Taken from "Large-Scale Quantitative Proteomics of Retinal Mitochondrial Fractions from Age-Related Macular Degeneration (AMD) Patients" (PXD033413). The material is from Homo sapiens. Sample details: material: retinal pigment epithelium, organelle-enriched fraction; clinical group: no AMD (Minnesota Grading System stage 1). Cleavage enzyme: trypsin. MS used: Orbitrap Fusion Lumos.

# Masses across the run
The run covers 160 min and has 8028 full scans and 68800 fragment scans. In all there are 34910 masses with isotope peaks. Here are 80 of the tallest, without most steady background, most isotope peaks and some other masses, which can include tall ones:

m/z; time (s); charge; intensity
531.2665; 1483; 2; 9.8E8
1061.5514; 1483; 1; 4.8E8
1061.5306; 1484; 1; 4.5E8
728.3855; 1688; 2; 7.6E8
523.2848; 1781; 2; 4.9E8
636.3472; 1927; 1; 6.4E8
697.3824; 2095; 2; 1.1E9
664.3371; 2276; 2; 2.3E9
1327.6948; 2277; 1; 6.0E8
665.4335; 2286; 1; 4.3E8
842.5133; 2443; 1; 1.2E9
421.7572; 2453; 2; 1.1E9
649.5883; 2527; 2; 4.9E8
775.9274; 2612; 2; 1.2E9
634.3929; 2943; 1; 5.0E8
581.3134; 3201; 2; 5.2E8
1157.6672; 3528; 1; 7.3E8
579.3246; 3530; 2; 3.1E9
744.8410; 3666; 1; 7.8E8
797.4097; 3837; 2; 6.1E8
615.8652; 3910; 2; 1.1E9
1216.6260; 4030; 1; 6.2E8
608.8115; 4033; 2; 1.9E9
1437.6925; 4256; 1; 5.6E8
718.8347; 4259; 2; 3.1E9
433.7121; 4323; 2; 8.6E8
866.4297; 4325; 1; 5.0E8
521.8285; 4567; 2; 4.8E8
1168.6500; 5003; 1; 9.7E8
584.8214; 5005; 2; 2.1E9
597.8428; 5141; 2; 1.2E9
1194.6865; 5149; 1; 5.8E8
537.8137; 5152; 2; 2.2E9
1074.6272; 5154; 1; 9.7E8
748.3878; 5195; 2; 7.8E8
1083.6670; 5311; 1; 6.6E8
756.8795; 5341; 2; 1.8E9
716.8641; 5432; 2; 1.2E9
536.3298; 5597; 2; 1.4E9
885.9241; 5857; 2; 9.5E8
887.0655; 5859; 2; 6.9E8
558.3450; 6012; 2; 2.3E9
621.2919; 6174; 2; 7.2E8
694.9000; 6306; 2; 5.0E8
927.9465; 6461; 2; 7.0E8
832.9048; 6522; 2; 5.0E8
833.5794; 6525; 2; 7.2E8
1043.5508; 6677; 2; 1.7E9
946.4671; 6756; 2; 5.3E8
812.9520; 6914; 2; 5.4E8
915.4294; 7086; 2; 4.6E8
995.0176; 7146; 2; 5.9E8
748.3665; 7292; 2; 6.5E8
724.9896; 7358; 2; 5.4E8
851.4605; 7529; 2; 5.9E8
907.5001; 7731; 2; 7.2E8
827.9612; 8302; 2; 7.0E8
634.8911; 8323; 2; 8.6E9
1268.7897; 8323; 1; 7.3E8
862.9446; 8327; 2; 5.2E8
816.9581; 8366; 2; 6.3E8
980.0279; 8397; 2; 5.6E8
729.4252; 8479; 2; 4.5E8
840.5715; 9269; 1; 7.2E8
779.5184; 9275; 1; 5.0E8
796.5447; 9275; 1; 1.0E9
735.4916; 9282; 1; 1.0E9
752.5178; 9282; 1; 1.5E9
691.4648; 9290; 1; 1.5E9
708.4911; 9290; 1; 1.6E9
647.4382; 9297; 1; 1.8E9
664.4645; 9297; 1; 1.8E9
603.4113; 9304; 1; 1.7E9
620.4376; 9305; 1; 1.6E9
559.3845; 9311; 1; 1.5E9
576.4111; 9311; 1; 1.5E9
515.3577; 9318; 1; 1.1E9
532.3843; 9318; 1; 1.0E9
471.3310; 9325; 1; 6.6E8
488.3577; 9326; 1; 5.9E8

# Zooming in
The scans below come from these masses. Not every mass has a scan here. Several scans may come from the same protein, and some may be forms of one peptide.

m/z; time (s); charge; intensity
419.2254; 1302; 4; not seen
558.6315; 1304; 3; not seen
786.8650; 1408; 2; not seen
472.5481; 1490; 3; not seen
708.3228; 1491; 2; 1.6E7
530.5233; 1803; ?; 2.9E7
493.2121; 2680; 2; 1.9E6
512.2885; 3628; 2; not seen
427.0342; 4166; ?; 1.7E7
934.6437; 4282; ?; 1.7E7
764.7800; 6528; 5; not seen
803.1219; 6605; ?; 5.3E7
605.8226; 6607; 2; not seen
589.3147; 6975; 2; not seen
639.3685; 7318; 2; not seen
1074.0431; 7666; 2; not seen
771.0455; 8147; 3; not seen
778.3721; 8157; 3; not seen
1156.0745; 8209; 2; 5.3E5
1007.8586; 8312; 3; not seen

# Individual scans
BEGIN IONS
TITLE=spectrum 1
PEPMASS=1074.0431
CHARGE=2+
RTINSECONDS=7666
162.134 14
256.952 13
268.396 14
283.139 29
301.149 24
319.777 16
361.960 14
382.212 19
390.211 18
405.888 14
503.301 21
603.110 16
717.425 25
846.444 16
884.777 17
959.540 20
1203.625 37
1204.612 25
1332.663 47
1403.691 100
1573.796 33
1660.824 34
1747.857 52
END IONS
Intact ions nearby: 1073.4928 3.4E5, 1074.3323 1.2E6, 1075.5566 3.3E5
Labelled peaks: 390.211 (y3 +QSR), 503.301 (y4 +L), 717.425 (y6 +TL), 959.540 (y8 +LE), 1203.625 (y10 +ED), 1332.663 (y11 +E), 1403.691 (y12 +A), 1573.796 (y14 +GL), 1660.824 (y15 +S), 1747.857 (y16 +S), 301.149 (b3 +VNS), 283.139 (b3-H2O), 382.212 (b4-H2O)
Suggested sequence: VNSVSSGLAEEDLETLLQSR
How sure: 99%
Source protein: Citramalyl-CoA lyase, mitochondrial (CLYBL, Q8N0X4)

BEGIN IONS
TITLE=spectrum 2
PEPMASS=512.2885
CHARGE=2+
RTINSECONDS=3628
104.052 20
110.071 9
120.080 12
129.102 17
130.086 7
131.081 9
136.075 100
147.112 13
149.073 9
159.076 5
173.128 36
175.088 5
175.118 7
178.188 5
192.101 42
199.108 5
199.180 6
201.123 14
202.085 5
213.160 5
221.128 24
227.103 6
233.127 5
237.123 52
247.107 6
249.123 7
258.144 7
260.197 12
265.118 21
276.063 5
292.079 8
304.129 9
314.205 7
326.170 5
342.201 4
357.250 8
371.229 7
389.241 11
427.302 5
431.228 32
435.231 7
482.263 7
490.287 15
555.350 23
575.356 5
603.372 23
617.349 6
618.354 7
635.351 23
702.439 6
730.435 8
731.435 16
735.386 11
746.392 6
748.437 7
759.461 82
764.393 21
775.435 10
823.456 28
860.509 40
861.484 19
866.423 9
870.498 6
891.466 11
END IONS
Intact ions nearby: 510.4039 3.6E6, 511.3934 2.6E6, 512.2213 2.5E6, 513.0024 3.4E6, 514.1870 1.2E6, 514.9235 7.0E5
Labelled peaks: 147.112 (y1 +K), 260.197 (y2 +L), 389.241 (y3 +E), 490.287 (y4 +T), 603.372 (y5 +L), 702.439 (y6 +V), 759.461 (y7 +G), 860.509 (y8 +T), 265.118 (b2 +YT), 129.102 (y1-H2O), 130.086 (y1-NH3), 371.229 (y3-H2O), 247.107 (b2-H2O), 304.129 (b3-H2O), 237.123 (a2), 131.081 (internal-TG-CO), 159.076 (internal-TG), 213.160 (internal-VL), 258.144 (internal-TGV), 314.205 (internal-VLT), 136.075 (imm Y)
Suggested sequence: YTGVLTELK
How sure: 99%
Source protein: Glycine dehydrogenase (decarboxylating), mitochondrial (GLDC, P23378)

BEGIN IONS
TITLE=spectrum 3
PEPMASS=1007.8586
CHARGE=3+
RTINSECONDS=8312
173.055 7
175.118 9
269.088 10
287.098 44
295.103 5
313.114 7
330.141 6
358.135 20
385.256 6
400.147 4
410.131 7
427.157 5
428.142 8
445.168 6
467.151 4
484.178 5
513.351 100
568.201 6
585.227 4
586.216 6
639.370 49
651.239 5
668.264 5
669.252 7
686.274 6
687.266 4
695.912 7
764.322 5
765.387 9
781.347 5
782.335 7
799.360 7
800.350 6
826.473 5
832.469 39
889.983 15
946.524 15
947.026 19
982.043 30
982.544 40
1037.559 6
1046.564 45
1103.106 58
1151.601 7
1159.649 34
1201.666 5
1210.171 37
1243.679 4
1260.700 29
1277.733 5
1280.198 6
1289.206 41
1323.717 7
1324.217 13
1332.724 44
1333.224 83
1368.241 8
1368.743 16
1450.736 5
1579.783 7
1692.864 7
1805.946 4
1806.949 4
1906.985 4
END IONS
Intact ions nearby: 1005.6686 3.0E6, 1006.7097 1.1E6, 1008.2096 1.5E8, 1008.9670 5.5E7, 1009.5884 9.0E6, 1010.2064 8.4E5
Labelled peaks: 175.118 (y1 +R), 385.256 (y3 +PL), 513.351 (y4 +K), 826.473 (y7 +PTD), 1277.733 (y11), 639.370 (y11(2+)), 695.912 (y12(2+) +L), 832.469 (y14(2+) +C[Carbamidomethyl]I), 889.983 (y15(2+) +D), 946.524 (y16(2+) +L), 982.043 (y17(2+) +A), 1046.564 (y18(2+) +E), 1103.106 (y19(2+) +L), 1159.649 (y20(2+) +L), 1210.171 (y21(2+) +T), 1260.700 (y22(2+) +T), 1289.206 (y23(2+) +G), 1332.724 (y24(2+) +S), 1368.241 (y25(2+) +A), 173.055 (b2 +DG), 287.098 (b3 +N), 358.135 (b4 +A), 445.168 (b5 +S), 1037.559 (y18-H2O(2+)), 1201.666 (y21-NH3(2+)), 1280.198 (y23-H2O(2+)), 1323.717 (y24-H2O(2+)), 1324.217 (y24-NH3(2+)), 269.088 (b3-H2O), 427.157 (b5-H2O), 428.142 (b5-NH3), 484.178 (b6-H2O), 585.227 (b7-H2O), 586.216 (b7-NH3), 686.274 (b8-H2O), 799.360 (b9-H2O), 330.141 (a4), 947.026 (y16(2+) iso1), 982.544 (y17(2+) iso1), 1333.224 (y24(2+) iso1), 1368.743 (y25(2+) iso1)
Suggested sequence: DGNASGTTLLEALDC[Carbamidomethyl]ILPPTRPTDKPLR
How sure: 99%
Source protein: Elongation factor 1-alpha 1 (EEF1A1, P68104) (or a close relative)

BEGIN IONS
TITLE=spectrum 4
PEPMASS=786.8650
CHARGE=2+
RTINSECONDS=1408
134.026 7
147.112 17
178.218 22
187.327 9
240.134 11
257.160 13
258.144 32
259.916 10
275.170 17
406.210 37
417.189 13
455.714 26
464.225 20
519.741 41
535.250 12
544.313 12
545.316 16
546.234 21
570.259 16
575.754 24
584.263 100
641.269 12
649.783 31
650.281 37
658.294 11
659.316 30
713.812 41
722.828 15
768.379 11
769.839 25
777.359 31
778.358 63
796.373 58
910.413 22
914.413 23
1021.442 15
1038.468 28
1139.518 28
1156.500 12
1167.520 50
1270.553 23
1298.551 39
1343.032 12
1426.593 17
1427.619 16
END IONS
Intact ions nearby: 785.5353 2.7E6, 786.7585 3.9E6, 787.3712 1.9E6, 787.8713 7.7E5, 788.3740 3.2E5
Labelled peaks: 147.112 (y1 +K), 275.170 (y2 +Q), 406.210 (y3 +M), 535.250 (y4 +E), 777.359 (y6 +NQ), 914.413 (y7 +H), 417.189 (b3 +RME), 546.234 (b4 +E), 659.316 (b5 +L), 796.373 (b6 +H), 910.413 (b7 +N), 455.714 (b7(2+)), 1038.468 (b8 +Q), 519.741 (b8(2+)), 1167.520 (b9 +E), 584.263 (b9(2+)), 1298.551 (b10 +M), 649.783 (b10(2+)), 713.812 (b11(2+) +Q), 257.160 (y2-H2O), 258.144 (y2-NH3), 1139.518 (y9-NH3), 570.259 (y9-NH3(2+)), 1021.442 (b8-NH3), 575.754 (b9-NH3(2+)), 641.269 (b10-NH3(2+)), 768.379 (a6), 778.358 (precursor-NH3(2+)), 650.281 (b10(2+) iso1)
Suggested sequence: RMEELHNQEMQK
How sure: 99%
Source protein: Splicing factor, proline- and glutamine-rich (SFPQ, P23246)

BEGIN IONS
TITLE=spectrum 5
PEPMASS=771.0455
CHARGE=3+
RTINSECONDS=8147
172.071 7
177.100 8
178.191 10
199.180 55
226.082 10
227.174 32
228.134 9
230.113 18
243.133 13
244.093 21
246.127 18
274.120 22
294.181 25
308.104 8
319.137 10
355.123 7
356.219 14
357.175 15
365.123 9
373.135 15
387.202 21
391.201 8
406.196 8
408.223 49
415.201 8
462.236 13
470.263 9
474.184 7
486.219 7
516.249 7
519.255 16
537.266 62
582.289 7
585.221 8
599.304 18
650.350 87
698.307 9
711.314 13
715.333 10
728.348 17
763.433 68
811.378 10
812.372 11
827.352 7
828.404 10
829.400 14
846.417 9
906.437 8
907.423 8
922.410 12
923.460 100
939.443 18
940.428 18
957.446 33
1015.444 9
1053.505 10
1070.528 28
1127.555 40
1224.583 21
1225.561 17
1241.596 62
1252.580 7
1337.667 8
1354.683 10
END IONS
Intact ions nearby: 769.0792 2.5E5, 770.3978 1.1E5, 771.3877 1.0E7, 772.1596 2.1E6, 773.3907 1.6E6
Labelled peaks: 294.181 (y2 +FK), 408.223 (y3 +N), 537.266 (y4 +E), 650.350 (y5 +I), 763.433 (y6 +I), 923.460 (y7 +C[Carbamidomethyl]), 462.236 (y7(2+)), 1127.555 (y9 +GF), 1354.683 (y11 +IN), 227.174 (b2 +LL), 356.219 (b3 +E), 470.263 (b4 +N), 599.304 (b5 +E), 728.348 (b6 +E), 829.400 (b7 +T), 957.446 (b8 +Q), 1070.528 (b9 +I), 1241.596 (b11 +NG), 391.201 (y3-NH3), 519.255 (y4-H2O), 906.437 (y7-NH3), 1337.667 (y11-NH3), 711.314 (b6-NH3), 811.378 (b7-H2O), 812.372 (b7-NH3), 939.443 (b8-H2O), 940.428 (b8-NH3), 1053.505 (b9-NH3), 1224.583 (b11-NH3), 199.180 (a2), 172.071 (internal-NG), 226.082 (internal-EN-H2O), 228.134 (internal-IN), 230.113 (internal-TQ), 243.133 (internal-LE), 244.093 (internal-EN), 246.127 (internal-C[Carbamidomethyl]I-CO), 274.120 (internal-C[Carbamidomethyl]I), 308.104 (internal-FC[Carbamidomethyl]), 319.137 (internal-NGF), 355.123 (internal-ENE-H2O), 357.175 (internal-LEN), 373.135 (internal-ENE), 474.184 (internal-NEET), 486.219 (internal-LENE), 516.249 (internal-C[Carbamidomethyl]IIE)
Suggested sequence: LLENEETQINGFC[Carbamidomethyl]IIENFK
How sure: 99%
Source protein: Retinaldehyde-binding protein 1 (RLBP1, P12271)

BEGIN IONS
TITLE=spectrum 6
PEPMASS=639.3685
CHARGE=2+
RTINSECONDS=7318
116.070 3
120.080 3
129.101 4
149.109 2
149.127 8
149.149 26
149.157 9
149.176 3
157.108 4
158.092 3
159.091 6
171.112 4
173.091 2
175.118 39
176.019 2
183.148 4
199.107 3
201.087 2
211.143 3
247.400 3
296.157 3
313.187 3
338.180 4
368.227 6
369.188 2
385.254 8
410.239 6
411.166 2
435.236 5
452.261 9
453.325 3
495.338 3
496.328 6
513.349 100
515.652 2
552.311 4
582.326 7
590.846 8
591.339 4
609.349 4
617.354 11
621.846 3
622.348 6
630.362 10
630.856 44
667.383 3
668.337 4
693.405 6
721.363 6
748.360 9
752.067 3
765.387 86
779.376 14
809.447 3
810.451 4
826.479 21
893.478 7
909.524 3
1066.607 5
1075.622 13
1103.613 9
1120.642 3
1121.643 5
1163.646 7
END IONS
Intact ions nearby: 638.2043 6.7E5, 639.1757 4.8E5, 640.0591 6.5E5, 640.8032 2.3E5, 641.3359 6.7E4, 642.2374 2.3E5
Compared with scan 3, the neutral mass is about 1743.83 Da lighter. The peaks in common include scan 3's y1, y3, y4 and y7.
Labelled peaks: 175.118 (y1 +R), 385.254 (y3 +PL), 513.349 (y4 +K), 826.479 (y7 +PTD), 590.846 (y10(2+) +PTR), 296.157 (b3 +PPT), 452.261 (b4 +R), 765.387 (b7 +PTD), 893.478 (b8 +K), 1103.613 (b10 +PL), 552.311 (b10(2+)), 157.108 (y1-H2O), 158.092 (y1-NH3), 368.227 (y3-NH3), 495.338 (y4-H2O), 496.328 (y4-NH3), 809.447 (y7-NH3), 1066.607 (y9-NH3), 1163.646 (y10-NH3), 582.326 (y10-NH3(2+)), 435.236 (b4-NH3), 748.360 (b7-NH3), 1075.622 (a10), 630.362 (precursor-H2O(2+)), 630.856 (precursor-NH3(2+)), 171.112 (internal-PT-CO), 183.148 (internal-PL-CO), 199.107 (internal-PT), 211.143 (internal-PL), 668.337 (internal-PTRPTD)
Suggested sequence: PPTRPTDKPLR
How sure: 99%
Source protein: Elongation factor 1-alpha 1 (EEF1A1, P68104) (or a close relative)

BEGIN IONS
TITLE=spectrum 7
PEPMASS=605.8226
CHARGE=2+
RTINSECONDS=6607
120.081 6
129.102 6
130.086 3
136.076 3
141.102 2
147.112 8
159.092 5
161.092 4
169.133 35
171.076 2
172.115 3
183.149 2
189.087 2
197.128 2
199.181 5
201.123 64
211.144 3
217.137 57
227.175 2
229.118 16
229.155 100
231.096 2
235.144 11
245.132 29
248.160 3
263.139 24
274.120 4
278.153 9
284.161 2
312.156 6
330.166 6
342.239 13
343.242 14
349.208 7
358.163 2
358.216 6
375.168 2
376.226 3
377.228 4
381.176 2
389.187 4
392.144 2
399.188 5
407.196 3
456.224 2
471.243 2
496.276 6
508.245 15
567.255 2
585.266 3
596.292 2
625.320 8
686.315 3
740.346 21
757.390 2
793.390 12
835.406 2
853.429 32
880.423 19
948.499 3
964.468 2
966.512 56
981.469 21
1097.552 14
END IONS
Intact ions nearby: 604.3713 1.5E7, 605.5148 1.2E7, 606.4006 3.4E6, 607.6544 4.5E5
Labelled peaks: 147.112 (y1 +K), 248.160 (y2 +T), 349.208 (y3 +T), 496.276 (y4 +F), 625.320 (y5 +E), 740.346 (y6 +D), 853.429 (y7 +L), 966.512 (y8 +L), 1097.552 (y9 +M), 245.132 (b2 +IM), 358.216 (b3 +L), 129.102 (y1-H2O), 130.086 (y1-NH3), 948.499 (y8-H2O), 217.137 (a2), 358.163 (internal-LDE), 392.144 (internal-DEF), 471.243 (internal-LLDE), 120.081 (imm F)
Suggested sequence: IMLLDEFTTK
How sure: 99%
Source protein: Syntaxin-binding protein 3 (STXBP3, O00186)

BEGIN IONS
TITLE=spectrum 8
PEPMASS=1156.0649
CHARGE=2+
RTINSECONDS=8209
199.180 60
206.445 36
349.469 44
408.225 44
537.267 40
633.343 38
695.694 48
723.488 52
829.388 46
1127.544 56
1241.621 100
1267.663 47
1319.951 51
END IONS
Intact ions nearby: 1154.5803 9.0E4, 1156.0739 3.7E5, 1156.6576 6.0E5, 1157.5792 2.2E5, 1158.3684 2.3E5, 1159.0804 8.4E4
Same neutral mass as scan 5, at another charge. Recurring here: that scan's b7, b11, y3, y4 and y9.
Labelled peaks: 408.225 (y3 +NFK), 537.267 (y4 +E), 1127.544 (y9), 829.388 (b7), 1241.621 (b11), 199.180 (a2)
Suggested sequence: LLENEETQINGFC[Carbamidomethyl]IIENFK
How sure: 90%
Source protein: Retinaldehyde-binding protein 1 (RLBP1, P12271)

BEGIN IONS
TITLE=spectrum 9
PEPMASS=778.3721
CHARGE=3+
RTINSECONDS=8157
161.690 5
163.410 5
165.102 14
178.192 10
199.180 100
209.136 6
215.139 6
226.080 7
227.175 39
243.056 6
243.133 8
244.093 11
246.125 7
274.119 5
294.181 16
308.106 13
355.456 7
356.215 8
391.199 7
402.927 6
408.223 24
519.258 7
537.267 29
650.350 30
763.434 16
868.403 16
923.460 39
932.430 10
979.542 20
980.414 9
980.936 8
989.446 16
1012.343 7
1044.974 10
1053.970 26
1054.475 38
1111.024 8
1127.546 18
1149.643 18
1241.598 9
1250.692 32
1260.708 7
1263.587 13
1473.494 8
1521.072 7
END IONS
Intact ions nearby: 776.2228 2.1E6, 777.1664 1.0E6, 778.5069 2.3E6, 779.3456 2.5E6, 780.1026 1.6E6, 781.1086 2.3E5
Against scan 8, the neutral mass is about 21.98 Da heavier. Recurring here: that scan's y3, y4 and y9. Moved by the same mass: scan 8's b11 to 1263.587.
Labelled peaks: 294.181 (y2 +FK), 408.223 (y3 +N), 537.267 (y4 +E), 650.350 (y5 +I), 763.434 (y6 +I), 923.460 (y7 +C[Carbamidomethyl]), 1127.546 (y9 +GF), 1241.598 (y10 +N), 932.430 (y15(2+)), 989.446 (y16(2+) +N), 1053.970 (y17(2+) +E), 227.175 (b2 +LL), 356.215 (b3 +E), 1263.587 (b11), 391.199 (y3-NH3), 519.258 (y4-H2O), 980.936 (y16-NH3(2+)), 1044.974 (y17-H2O(2+)), 199.180 (a2), 215.139 (internal-LE-CO), 226.080 (internal-EN-H2O), 243.133 (internal-LE), 244.093 (internal-EN), 246.125 (internal-C[Carbamidomethyl]I-CO), 274.119 (internal-C[Carbamidomethyl]I), 308.106 (internal-FC[Carbamidomethyl]), 1054.475 (y17(2+) iso1)
Suggested sequence: LLENEETQINGFC[Carbamidomethyl]IIENFK + a sodium ion in place of a proton (+21.982 Da) (site open)
How sure: 90%
Source protein: Retinaldehyde-binding protein 1 (RLBP1, P12271)

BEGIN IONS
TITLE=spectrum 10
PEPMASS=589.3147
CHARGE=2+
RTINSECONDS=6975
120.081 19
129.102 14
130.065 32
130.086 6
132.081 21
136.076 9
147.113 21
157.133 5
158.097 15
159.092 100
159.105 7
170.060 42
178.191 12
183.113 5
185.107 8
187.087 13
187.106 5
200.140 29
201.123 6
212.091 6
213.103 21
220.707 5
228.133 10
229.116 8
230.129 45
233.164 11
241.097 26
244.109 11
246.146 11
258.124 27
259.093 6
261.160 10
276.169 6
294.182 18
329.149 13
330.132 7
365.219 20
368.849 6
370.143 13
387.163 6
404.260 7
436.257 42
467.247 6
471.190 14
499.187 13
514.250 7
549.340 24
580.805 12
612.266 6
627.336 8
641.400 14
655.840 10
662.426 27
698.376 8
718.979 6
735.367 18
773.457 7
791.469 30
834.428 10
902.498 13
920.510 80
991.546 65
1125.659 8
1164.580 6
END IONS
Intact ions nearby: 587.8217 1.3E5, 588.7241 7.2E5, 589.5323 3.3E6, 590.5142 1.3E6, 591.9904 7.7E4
Labelled peaks: 147.113 (y1 +K), 294.182 (y2 +F), 365.219 (y3 +A), 436.257 (y4 +A), 549.340 (y5 +I), 662.426 (y6 +L), 791.469 (y7 +E), 920.510 (y8 +E), 991.546 (y9 +A), 258.124 (b2 +WA), 387.163 (b3 +E), 129.102 (y1-H2O), 130.086 (y1-NH3), 276.169 (y2-H2O), 773.457 (y7-H2O), 902.498 (y8-H2O), 230.129 (a2), 580.805 (precursor-NH3(2+)), 259.093 (internal-EE), 330.132 (internal-AEE), 120.081 (imm F), 159.092 (imm W)
Suggested sequence: WAEELIAAFK
How sure: 99%
Source protein: Citramalyl-CoA lyase, mitochondrial (CLYBL, Q8N0X4)

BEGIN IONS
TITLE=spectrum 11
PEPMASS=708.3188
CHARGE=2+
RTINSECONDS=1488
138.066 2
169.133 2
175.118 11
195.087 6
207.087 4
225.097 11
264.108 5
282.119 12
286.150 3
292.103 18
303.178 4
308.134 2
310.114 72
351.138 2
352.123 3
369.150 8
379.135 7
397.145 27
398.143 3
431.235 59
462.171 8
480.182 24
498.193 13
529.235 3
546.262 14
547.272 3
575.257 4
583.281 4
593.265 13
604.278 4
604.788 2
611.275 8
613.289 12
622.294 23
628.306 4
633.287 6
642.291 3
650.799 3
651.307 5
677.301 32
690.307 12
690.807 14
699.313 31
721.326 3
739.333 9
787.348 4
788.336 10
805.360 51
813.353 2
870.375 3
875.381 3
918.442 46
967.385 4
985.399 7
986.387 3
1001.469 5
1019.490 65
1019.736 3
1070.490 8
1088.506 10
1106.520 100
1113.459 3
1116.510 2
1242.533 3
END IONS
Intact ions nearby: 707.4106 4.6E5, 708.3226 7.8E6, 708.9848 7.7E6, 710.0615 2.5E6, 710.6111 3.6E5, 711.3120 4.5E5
Labelled peaks: 175.118 (y1 +R), 303.178 (y2 +Q), 431.235 (y4 +GA), 546.262 (y5 +D), 677.301 (y6 +M), 805.360 (y7 +Q), 918.442 (y8 +L), 1019.490 (y9 +T), 1106.520 (y10 +S), 622.294 (y11(2+) +H), 650.799 (y12(2+) +G), 310.114 (b3 +DGH), 397.145 (b4 +S), 498.193 (b5 +T), 611.275 (b6 +L), 739.333 (b7 +Q), 870.375 (b8 +M), 985.399 (b9 +D), 1113.459 (b11 +GA), 286.150 (y2-NH3), 529.235 (y5-NH3), 787.348 (y7-H2O), 788.336 (y7-NH3), 1088.506 (y10-H2O), 613.289 (y11-H2O(2+)), 642.291 (y12-NH3(2+)), 292.103 (b3-H2O), 379.135 (b4-H2O), 480.182 (b5-H2O), 593.265 (b6-H2O), 721.326 (b7-H2O), 967.385 (b9-H2O), 282.119 (a3), 369.150 (a4), 583.281 (a6), 699.313 (precursor-H2O(2+)), 195.087 (internal-GH), 207.087 (internal-HS-H2O), 225.097 (internal-HS)
Suggested sequence: DGHSTLQMDGAQR
How sure: 99%
Source protein: Inward rectifier potassium channel 13 (KCNJ13, O60928)

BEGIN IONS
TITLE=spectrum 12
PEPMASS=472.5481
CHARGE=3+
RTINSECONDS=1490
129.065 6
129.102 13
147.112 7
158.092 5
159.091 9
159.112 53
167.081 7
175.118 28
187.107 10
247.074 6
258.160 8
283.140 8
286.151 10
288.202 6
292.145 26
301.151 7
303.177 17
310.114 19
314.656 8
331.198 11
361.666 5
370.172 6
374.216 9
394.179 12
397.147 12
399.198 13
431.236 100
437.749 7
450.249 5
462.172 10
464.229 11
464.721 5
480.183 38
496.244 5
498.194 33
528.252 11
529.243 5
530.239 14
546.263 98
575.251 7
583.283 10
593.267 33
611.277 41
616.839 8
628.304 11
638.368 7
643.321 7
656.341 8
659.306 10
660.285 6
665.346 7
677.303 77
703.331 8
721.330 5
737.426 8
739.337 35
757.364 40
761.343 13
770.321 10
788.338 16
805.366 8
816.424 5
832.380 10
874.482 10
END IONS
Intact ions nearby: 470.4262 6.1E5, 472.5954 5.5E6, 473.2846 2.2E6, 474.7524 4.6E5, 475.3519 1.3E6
The same neutral mass as scan 11, at another charge and at about the same time. Shared peaks include scan 11's b6, b7, y1, y2, y4, y5, y6 and y7.
Labelled peaks: 175.118 (y1 +R), 303.177 (y2 +Q), 374.216 (y3 +A), 431.236 (y4 +G), 546.263 (y5 +D), 677.303 (y6 +M), 805.366 (y7 +Q), 310.114 (b3 +DGH), 397.147 (b4 +S), 498.194 (b5 +T), 611.277 (b6 +L), 739.337 (b7 +Q), 370.172 (b7(2+)), 158.092 (y1-NH3), 286.151 (y2-NH3), 528.252 (y5-H2O), 788.338 (y7-NH3), 394.179 (y7-H2O(2+)), 480.183 (b5-H2O), 593.267 (b6-H2O), 721.330 (b7-H2O), 583.283 (a6), 129.065 (internal-GA), 247.074 (internal-MD)
Suggested sequence: DGHSTLQMDGAQR
How sure: 99%
Source protein: Inward rectifier potassium channel 13 (KCNJ13, O60928)

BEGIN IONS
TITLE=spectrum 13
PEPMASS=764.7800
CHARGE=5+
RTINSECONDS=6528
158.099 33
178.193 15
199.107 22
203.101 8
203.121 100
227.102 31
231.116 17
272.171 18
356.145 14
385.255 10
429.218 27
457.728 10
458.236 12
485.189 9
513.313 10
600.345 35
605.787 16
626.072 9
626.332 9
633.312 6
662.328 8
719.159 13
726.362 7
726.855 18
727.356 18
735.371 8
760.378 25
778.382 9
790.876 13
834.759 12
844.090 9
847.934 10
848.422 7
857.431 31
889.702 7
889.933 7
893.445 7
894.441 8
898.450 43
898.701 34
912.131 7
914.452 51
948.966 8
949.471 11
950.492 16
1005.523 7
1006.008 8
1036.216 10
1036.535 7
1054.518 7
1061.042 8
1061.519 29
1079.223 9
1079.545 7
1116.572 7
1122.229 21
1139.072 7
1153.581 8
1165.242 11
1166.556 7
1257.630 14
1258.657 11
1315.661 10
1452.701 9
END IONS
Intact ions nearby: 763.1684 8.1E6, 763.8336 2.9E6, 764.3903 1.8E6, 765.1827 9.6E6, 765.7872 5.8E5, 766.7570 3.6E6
Labelled peaks: 272.171 (y2 +PR), 385.255 (y3 +L), 513.313 (y4 +Q), 600.345 (y5 +S), 760.378 (y6 +C[Carbamidomethyl]), 857.431 (y7 +P), 429.218 (y7(2+)), 914.452 (y8 +G), 457.728 (y8(2+)), 1061.519 (y9 +F), 1257.630 (y11 +PV), 726.362 (y13(2+) +HG), 847.934 (y15(2+) +KD), 898.450 (y16(2+) +T), 948.966 (y17(2+) +T), 1005.523 (y18(2+) +L), 231.116 (b2 +MV), 889.933 (y16-NH3(2+)), 1054.518 (b18-H2O(2+)), 203.121 (a2), 199.107 (internal-PE-CO), 203.101 (internal-TT), 227.102 (internal-PE), 356.145 (internal-PEE), 485.189 (internal-PEEE), 949.471 (y17(2+) iso1)
Suggested sequence: MVPEEEQELRAQLEQLTTKDHGPVFGPC[Carbamidomethyl]SQLPR
How sure: 90%
Source protein: Retinaldehyde-binding protein 1 (RLBP1, P12271)

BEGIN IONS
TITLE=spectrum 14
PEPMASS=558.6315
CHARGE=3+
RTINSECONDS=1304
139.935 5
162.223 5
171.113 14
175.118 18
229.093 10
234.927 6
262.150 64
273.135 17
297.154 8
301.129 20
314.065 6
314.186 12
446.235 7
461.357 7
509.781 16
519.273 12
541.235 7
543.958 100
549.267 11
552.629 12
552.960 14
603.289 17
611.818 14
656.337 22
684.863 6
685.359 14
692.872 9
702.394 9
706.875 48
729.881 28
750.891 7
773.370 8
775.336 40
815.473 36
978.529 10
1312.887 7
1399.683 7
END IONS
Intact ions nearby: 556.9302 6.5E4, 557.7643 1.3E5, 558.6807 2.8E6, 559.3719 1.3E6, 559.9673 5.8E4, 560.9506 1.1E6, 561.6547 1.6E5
Labelled peaks: 175.118 (y1 +R), 262.150 (y2 +S), 656.337 (y6), 611.818 (y11(2+)), 509.781 (b9(2+)), 706.875 (b13(2+)), 729.881 (y13-NH3(2+)), 171.113 (a2), 552.629 (precursor-H2O(3+)), 552.960 (precursor-NH3(3+))
Suggested sequence: TPPRPQGQRPAPESR
How sure: 90%
Source protein: E3 ubiquitin-protein ligase RNF5 (RNF5, Q99942)

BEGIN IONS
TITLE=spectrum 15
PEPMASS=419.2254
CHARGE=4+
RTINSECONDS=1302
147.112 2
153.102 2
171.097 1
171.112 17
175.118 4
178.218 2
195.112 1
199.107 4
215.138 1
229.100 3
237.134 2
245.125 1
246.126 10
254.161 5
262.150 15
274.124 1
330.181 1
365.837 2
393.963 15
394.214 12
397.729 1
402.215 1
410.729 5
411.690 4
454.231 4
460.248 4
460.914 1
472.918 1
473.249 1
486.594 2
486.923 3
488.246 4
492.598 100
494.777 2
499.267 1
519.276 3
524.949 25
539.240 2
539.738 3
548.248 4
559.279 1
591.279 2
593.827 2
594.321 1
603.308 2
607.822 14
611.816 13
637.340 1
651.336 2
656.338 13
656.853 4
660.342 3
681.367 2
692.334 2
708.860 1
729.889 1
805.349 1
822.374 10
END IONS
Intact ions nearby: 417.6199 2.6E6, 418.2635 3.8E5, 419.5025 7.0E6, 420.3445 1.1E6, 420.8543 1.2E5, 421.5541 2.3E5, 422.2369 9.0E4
Same neutral mass as scan 14, in a different charge state and at about the same time. The peaks in common include scan 14's y1, y2, y6 and y11(2+).
Labelled peaks: 175.118 (y1 +R), 262.150 (y2 +S), 488.246 (y4 +PE), 559.279 (y5 +A), 656.338 (y6 +P), 499.267 (y9(2+) +GQR), 611.816 (y11(2+) +PQ), 460.248 (y12(3+) +R), 492.598 (y13(3+) +P), 524.949 (y14(3+) +P), 393.963 (y14(4+)), 199.107 (b2 +TP), 593.827 (b11(2+)), 245.125 (y2-NH3), 603.308 (y11-NH3(2+)), 729.889 (y13-NH3(2+)), 660.342 (b6-NH3), 330.181 (b6-H2O(2+)), 171.112 (a2), 195.112 (internal-PP), 254.161 (internal-PR), 394.214 (y14(4+) iso1)
Suggested sequence: TPPRPQGQRPAPESR
How sure: 99%
Source protein: E3 ubiquitin-protein ligase RNF5 (RNF5, Q99942)

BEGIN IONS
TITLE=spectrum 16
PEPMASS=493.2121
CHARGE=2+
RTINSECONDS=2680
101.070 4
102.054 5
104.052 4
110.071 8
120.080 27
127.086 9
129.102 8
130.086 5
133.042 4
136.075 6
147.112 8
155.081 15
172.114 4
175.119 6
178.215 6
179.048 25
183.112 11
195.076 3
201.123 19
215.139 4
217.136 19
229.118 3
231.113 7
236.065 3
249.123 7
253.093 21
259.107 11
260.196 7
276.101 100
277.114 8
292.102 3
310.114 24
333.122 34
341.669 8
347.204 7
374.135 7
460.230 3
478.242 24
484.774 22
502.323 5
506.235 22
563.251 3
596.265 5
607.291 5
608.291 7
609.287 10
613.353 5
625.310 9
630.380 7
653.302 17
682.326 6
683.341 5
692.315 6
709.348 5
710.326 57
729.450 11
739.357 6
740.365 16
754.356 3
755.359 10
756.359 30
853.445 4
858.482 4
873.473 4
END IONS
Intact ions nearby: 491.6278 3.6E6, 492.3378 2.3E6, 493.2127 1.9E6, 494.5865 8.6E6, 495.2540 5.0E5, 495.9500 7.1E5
Labelled peaks: 179.048 (y1 +C[Carbamidomethyl]), 276.101 (y2 +P), 333.122 (y3 +G), 253.093 (b2 +DH), 310.114 (b3 +G), 506.235 (b5 +PV), 653.302 (b6 +F), 710.326 (b7 +G), 292.102 (b3-H2O), 692.315 (b7-H2O), 478.242 (a5), 625.310 (a6), 682.326 (a7), 127.086 (internal-GP-CO), 155.081 (internal-GP), 110.071 (imm H), 120.080 (imm F), 133.042 (imm C(cam))
Suggested sequence: DHGPVFGPC[Carbamidomethyl]
How sure: 99%
Source protein: Retinaldehyde-binding protein 1 (RLBP1, P12271)

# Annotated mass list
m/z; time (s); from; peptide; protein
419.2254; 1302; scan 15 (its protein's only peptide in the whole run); TPPRPQGQRPAPESR; RNF5 (rests on one peptide)
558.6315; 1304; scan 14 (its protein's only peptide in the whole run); TPPRPQGQRPAPESR; RNF5 (rests on one peptide)
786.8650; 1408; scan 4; RMEELHNQEMQK; SFPQ
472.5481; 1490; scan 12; DGHSTLQMDGAQR; KCNJ13
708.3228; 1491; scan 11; DGHSTLQMDGAQR; KCNJ13
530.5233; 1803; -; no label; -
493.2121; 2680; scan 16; DHGPVFGPC[Carbamidomethyl]; RLBP1
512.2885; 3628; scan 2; YTGVLTELK; GLDC
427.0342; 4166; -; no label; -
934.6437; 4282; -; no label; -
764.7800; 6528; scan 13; MVPEEEQELRAQLEQLTTKDHGPVFGPC[Carbamidomethyl]SQLPR; RLBP1
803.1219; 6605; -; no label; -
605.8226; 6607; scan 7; IMLLDEFTTK; STXBP3
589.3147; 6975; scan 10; WAEELIAAFK; CLYBL
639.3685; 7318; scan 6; PPTRPTDKPLR; EEF1A1 (or a close relative)
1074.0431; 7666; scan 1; VNSVSSGLAEEDLETLLQSR; CLYBL
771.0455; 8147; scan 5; LLENEETQINGFC[Carbamidomethyl]IIENFK; RLBP1
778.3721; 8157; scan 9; LLENEETQINGFC[Carbamidomethyl]IIENFK plus a sodium ion in place of a proton (+21.982 Da), site not determined; RLBP1
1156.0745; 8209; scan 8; LLENEETQINGFC[Carbamidomethyl]IIENFK; RLBP1
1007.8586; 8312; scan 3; DGNASGTTLLEALDC[Carbamidomethyl]ILPPTRPTDKPLR; EEF1A1 (or a close relative)

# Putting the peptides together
- Scans 1 and 10: 2 peptides of Citramalyl-CoA lyase, mitochondrial (CLYBL, Q8N0X4). These scans cover residues 108-127 and 293-302 of its 340 residues.
- Scans 3 and 6: 2 peptides of Elongation factor 1-alpha 1 (EEF1A1, P68104). These scans cover residues 220-247 of its 462 residues. Each could also come from a close relative.
- Scans 5, 8, 9, 13 and 16: 3 peptides of Retinaldehyde-binding protein 1 (RLBP1, P12271). These scans cover residues 10-42 and 187-205 of its 317 residues.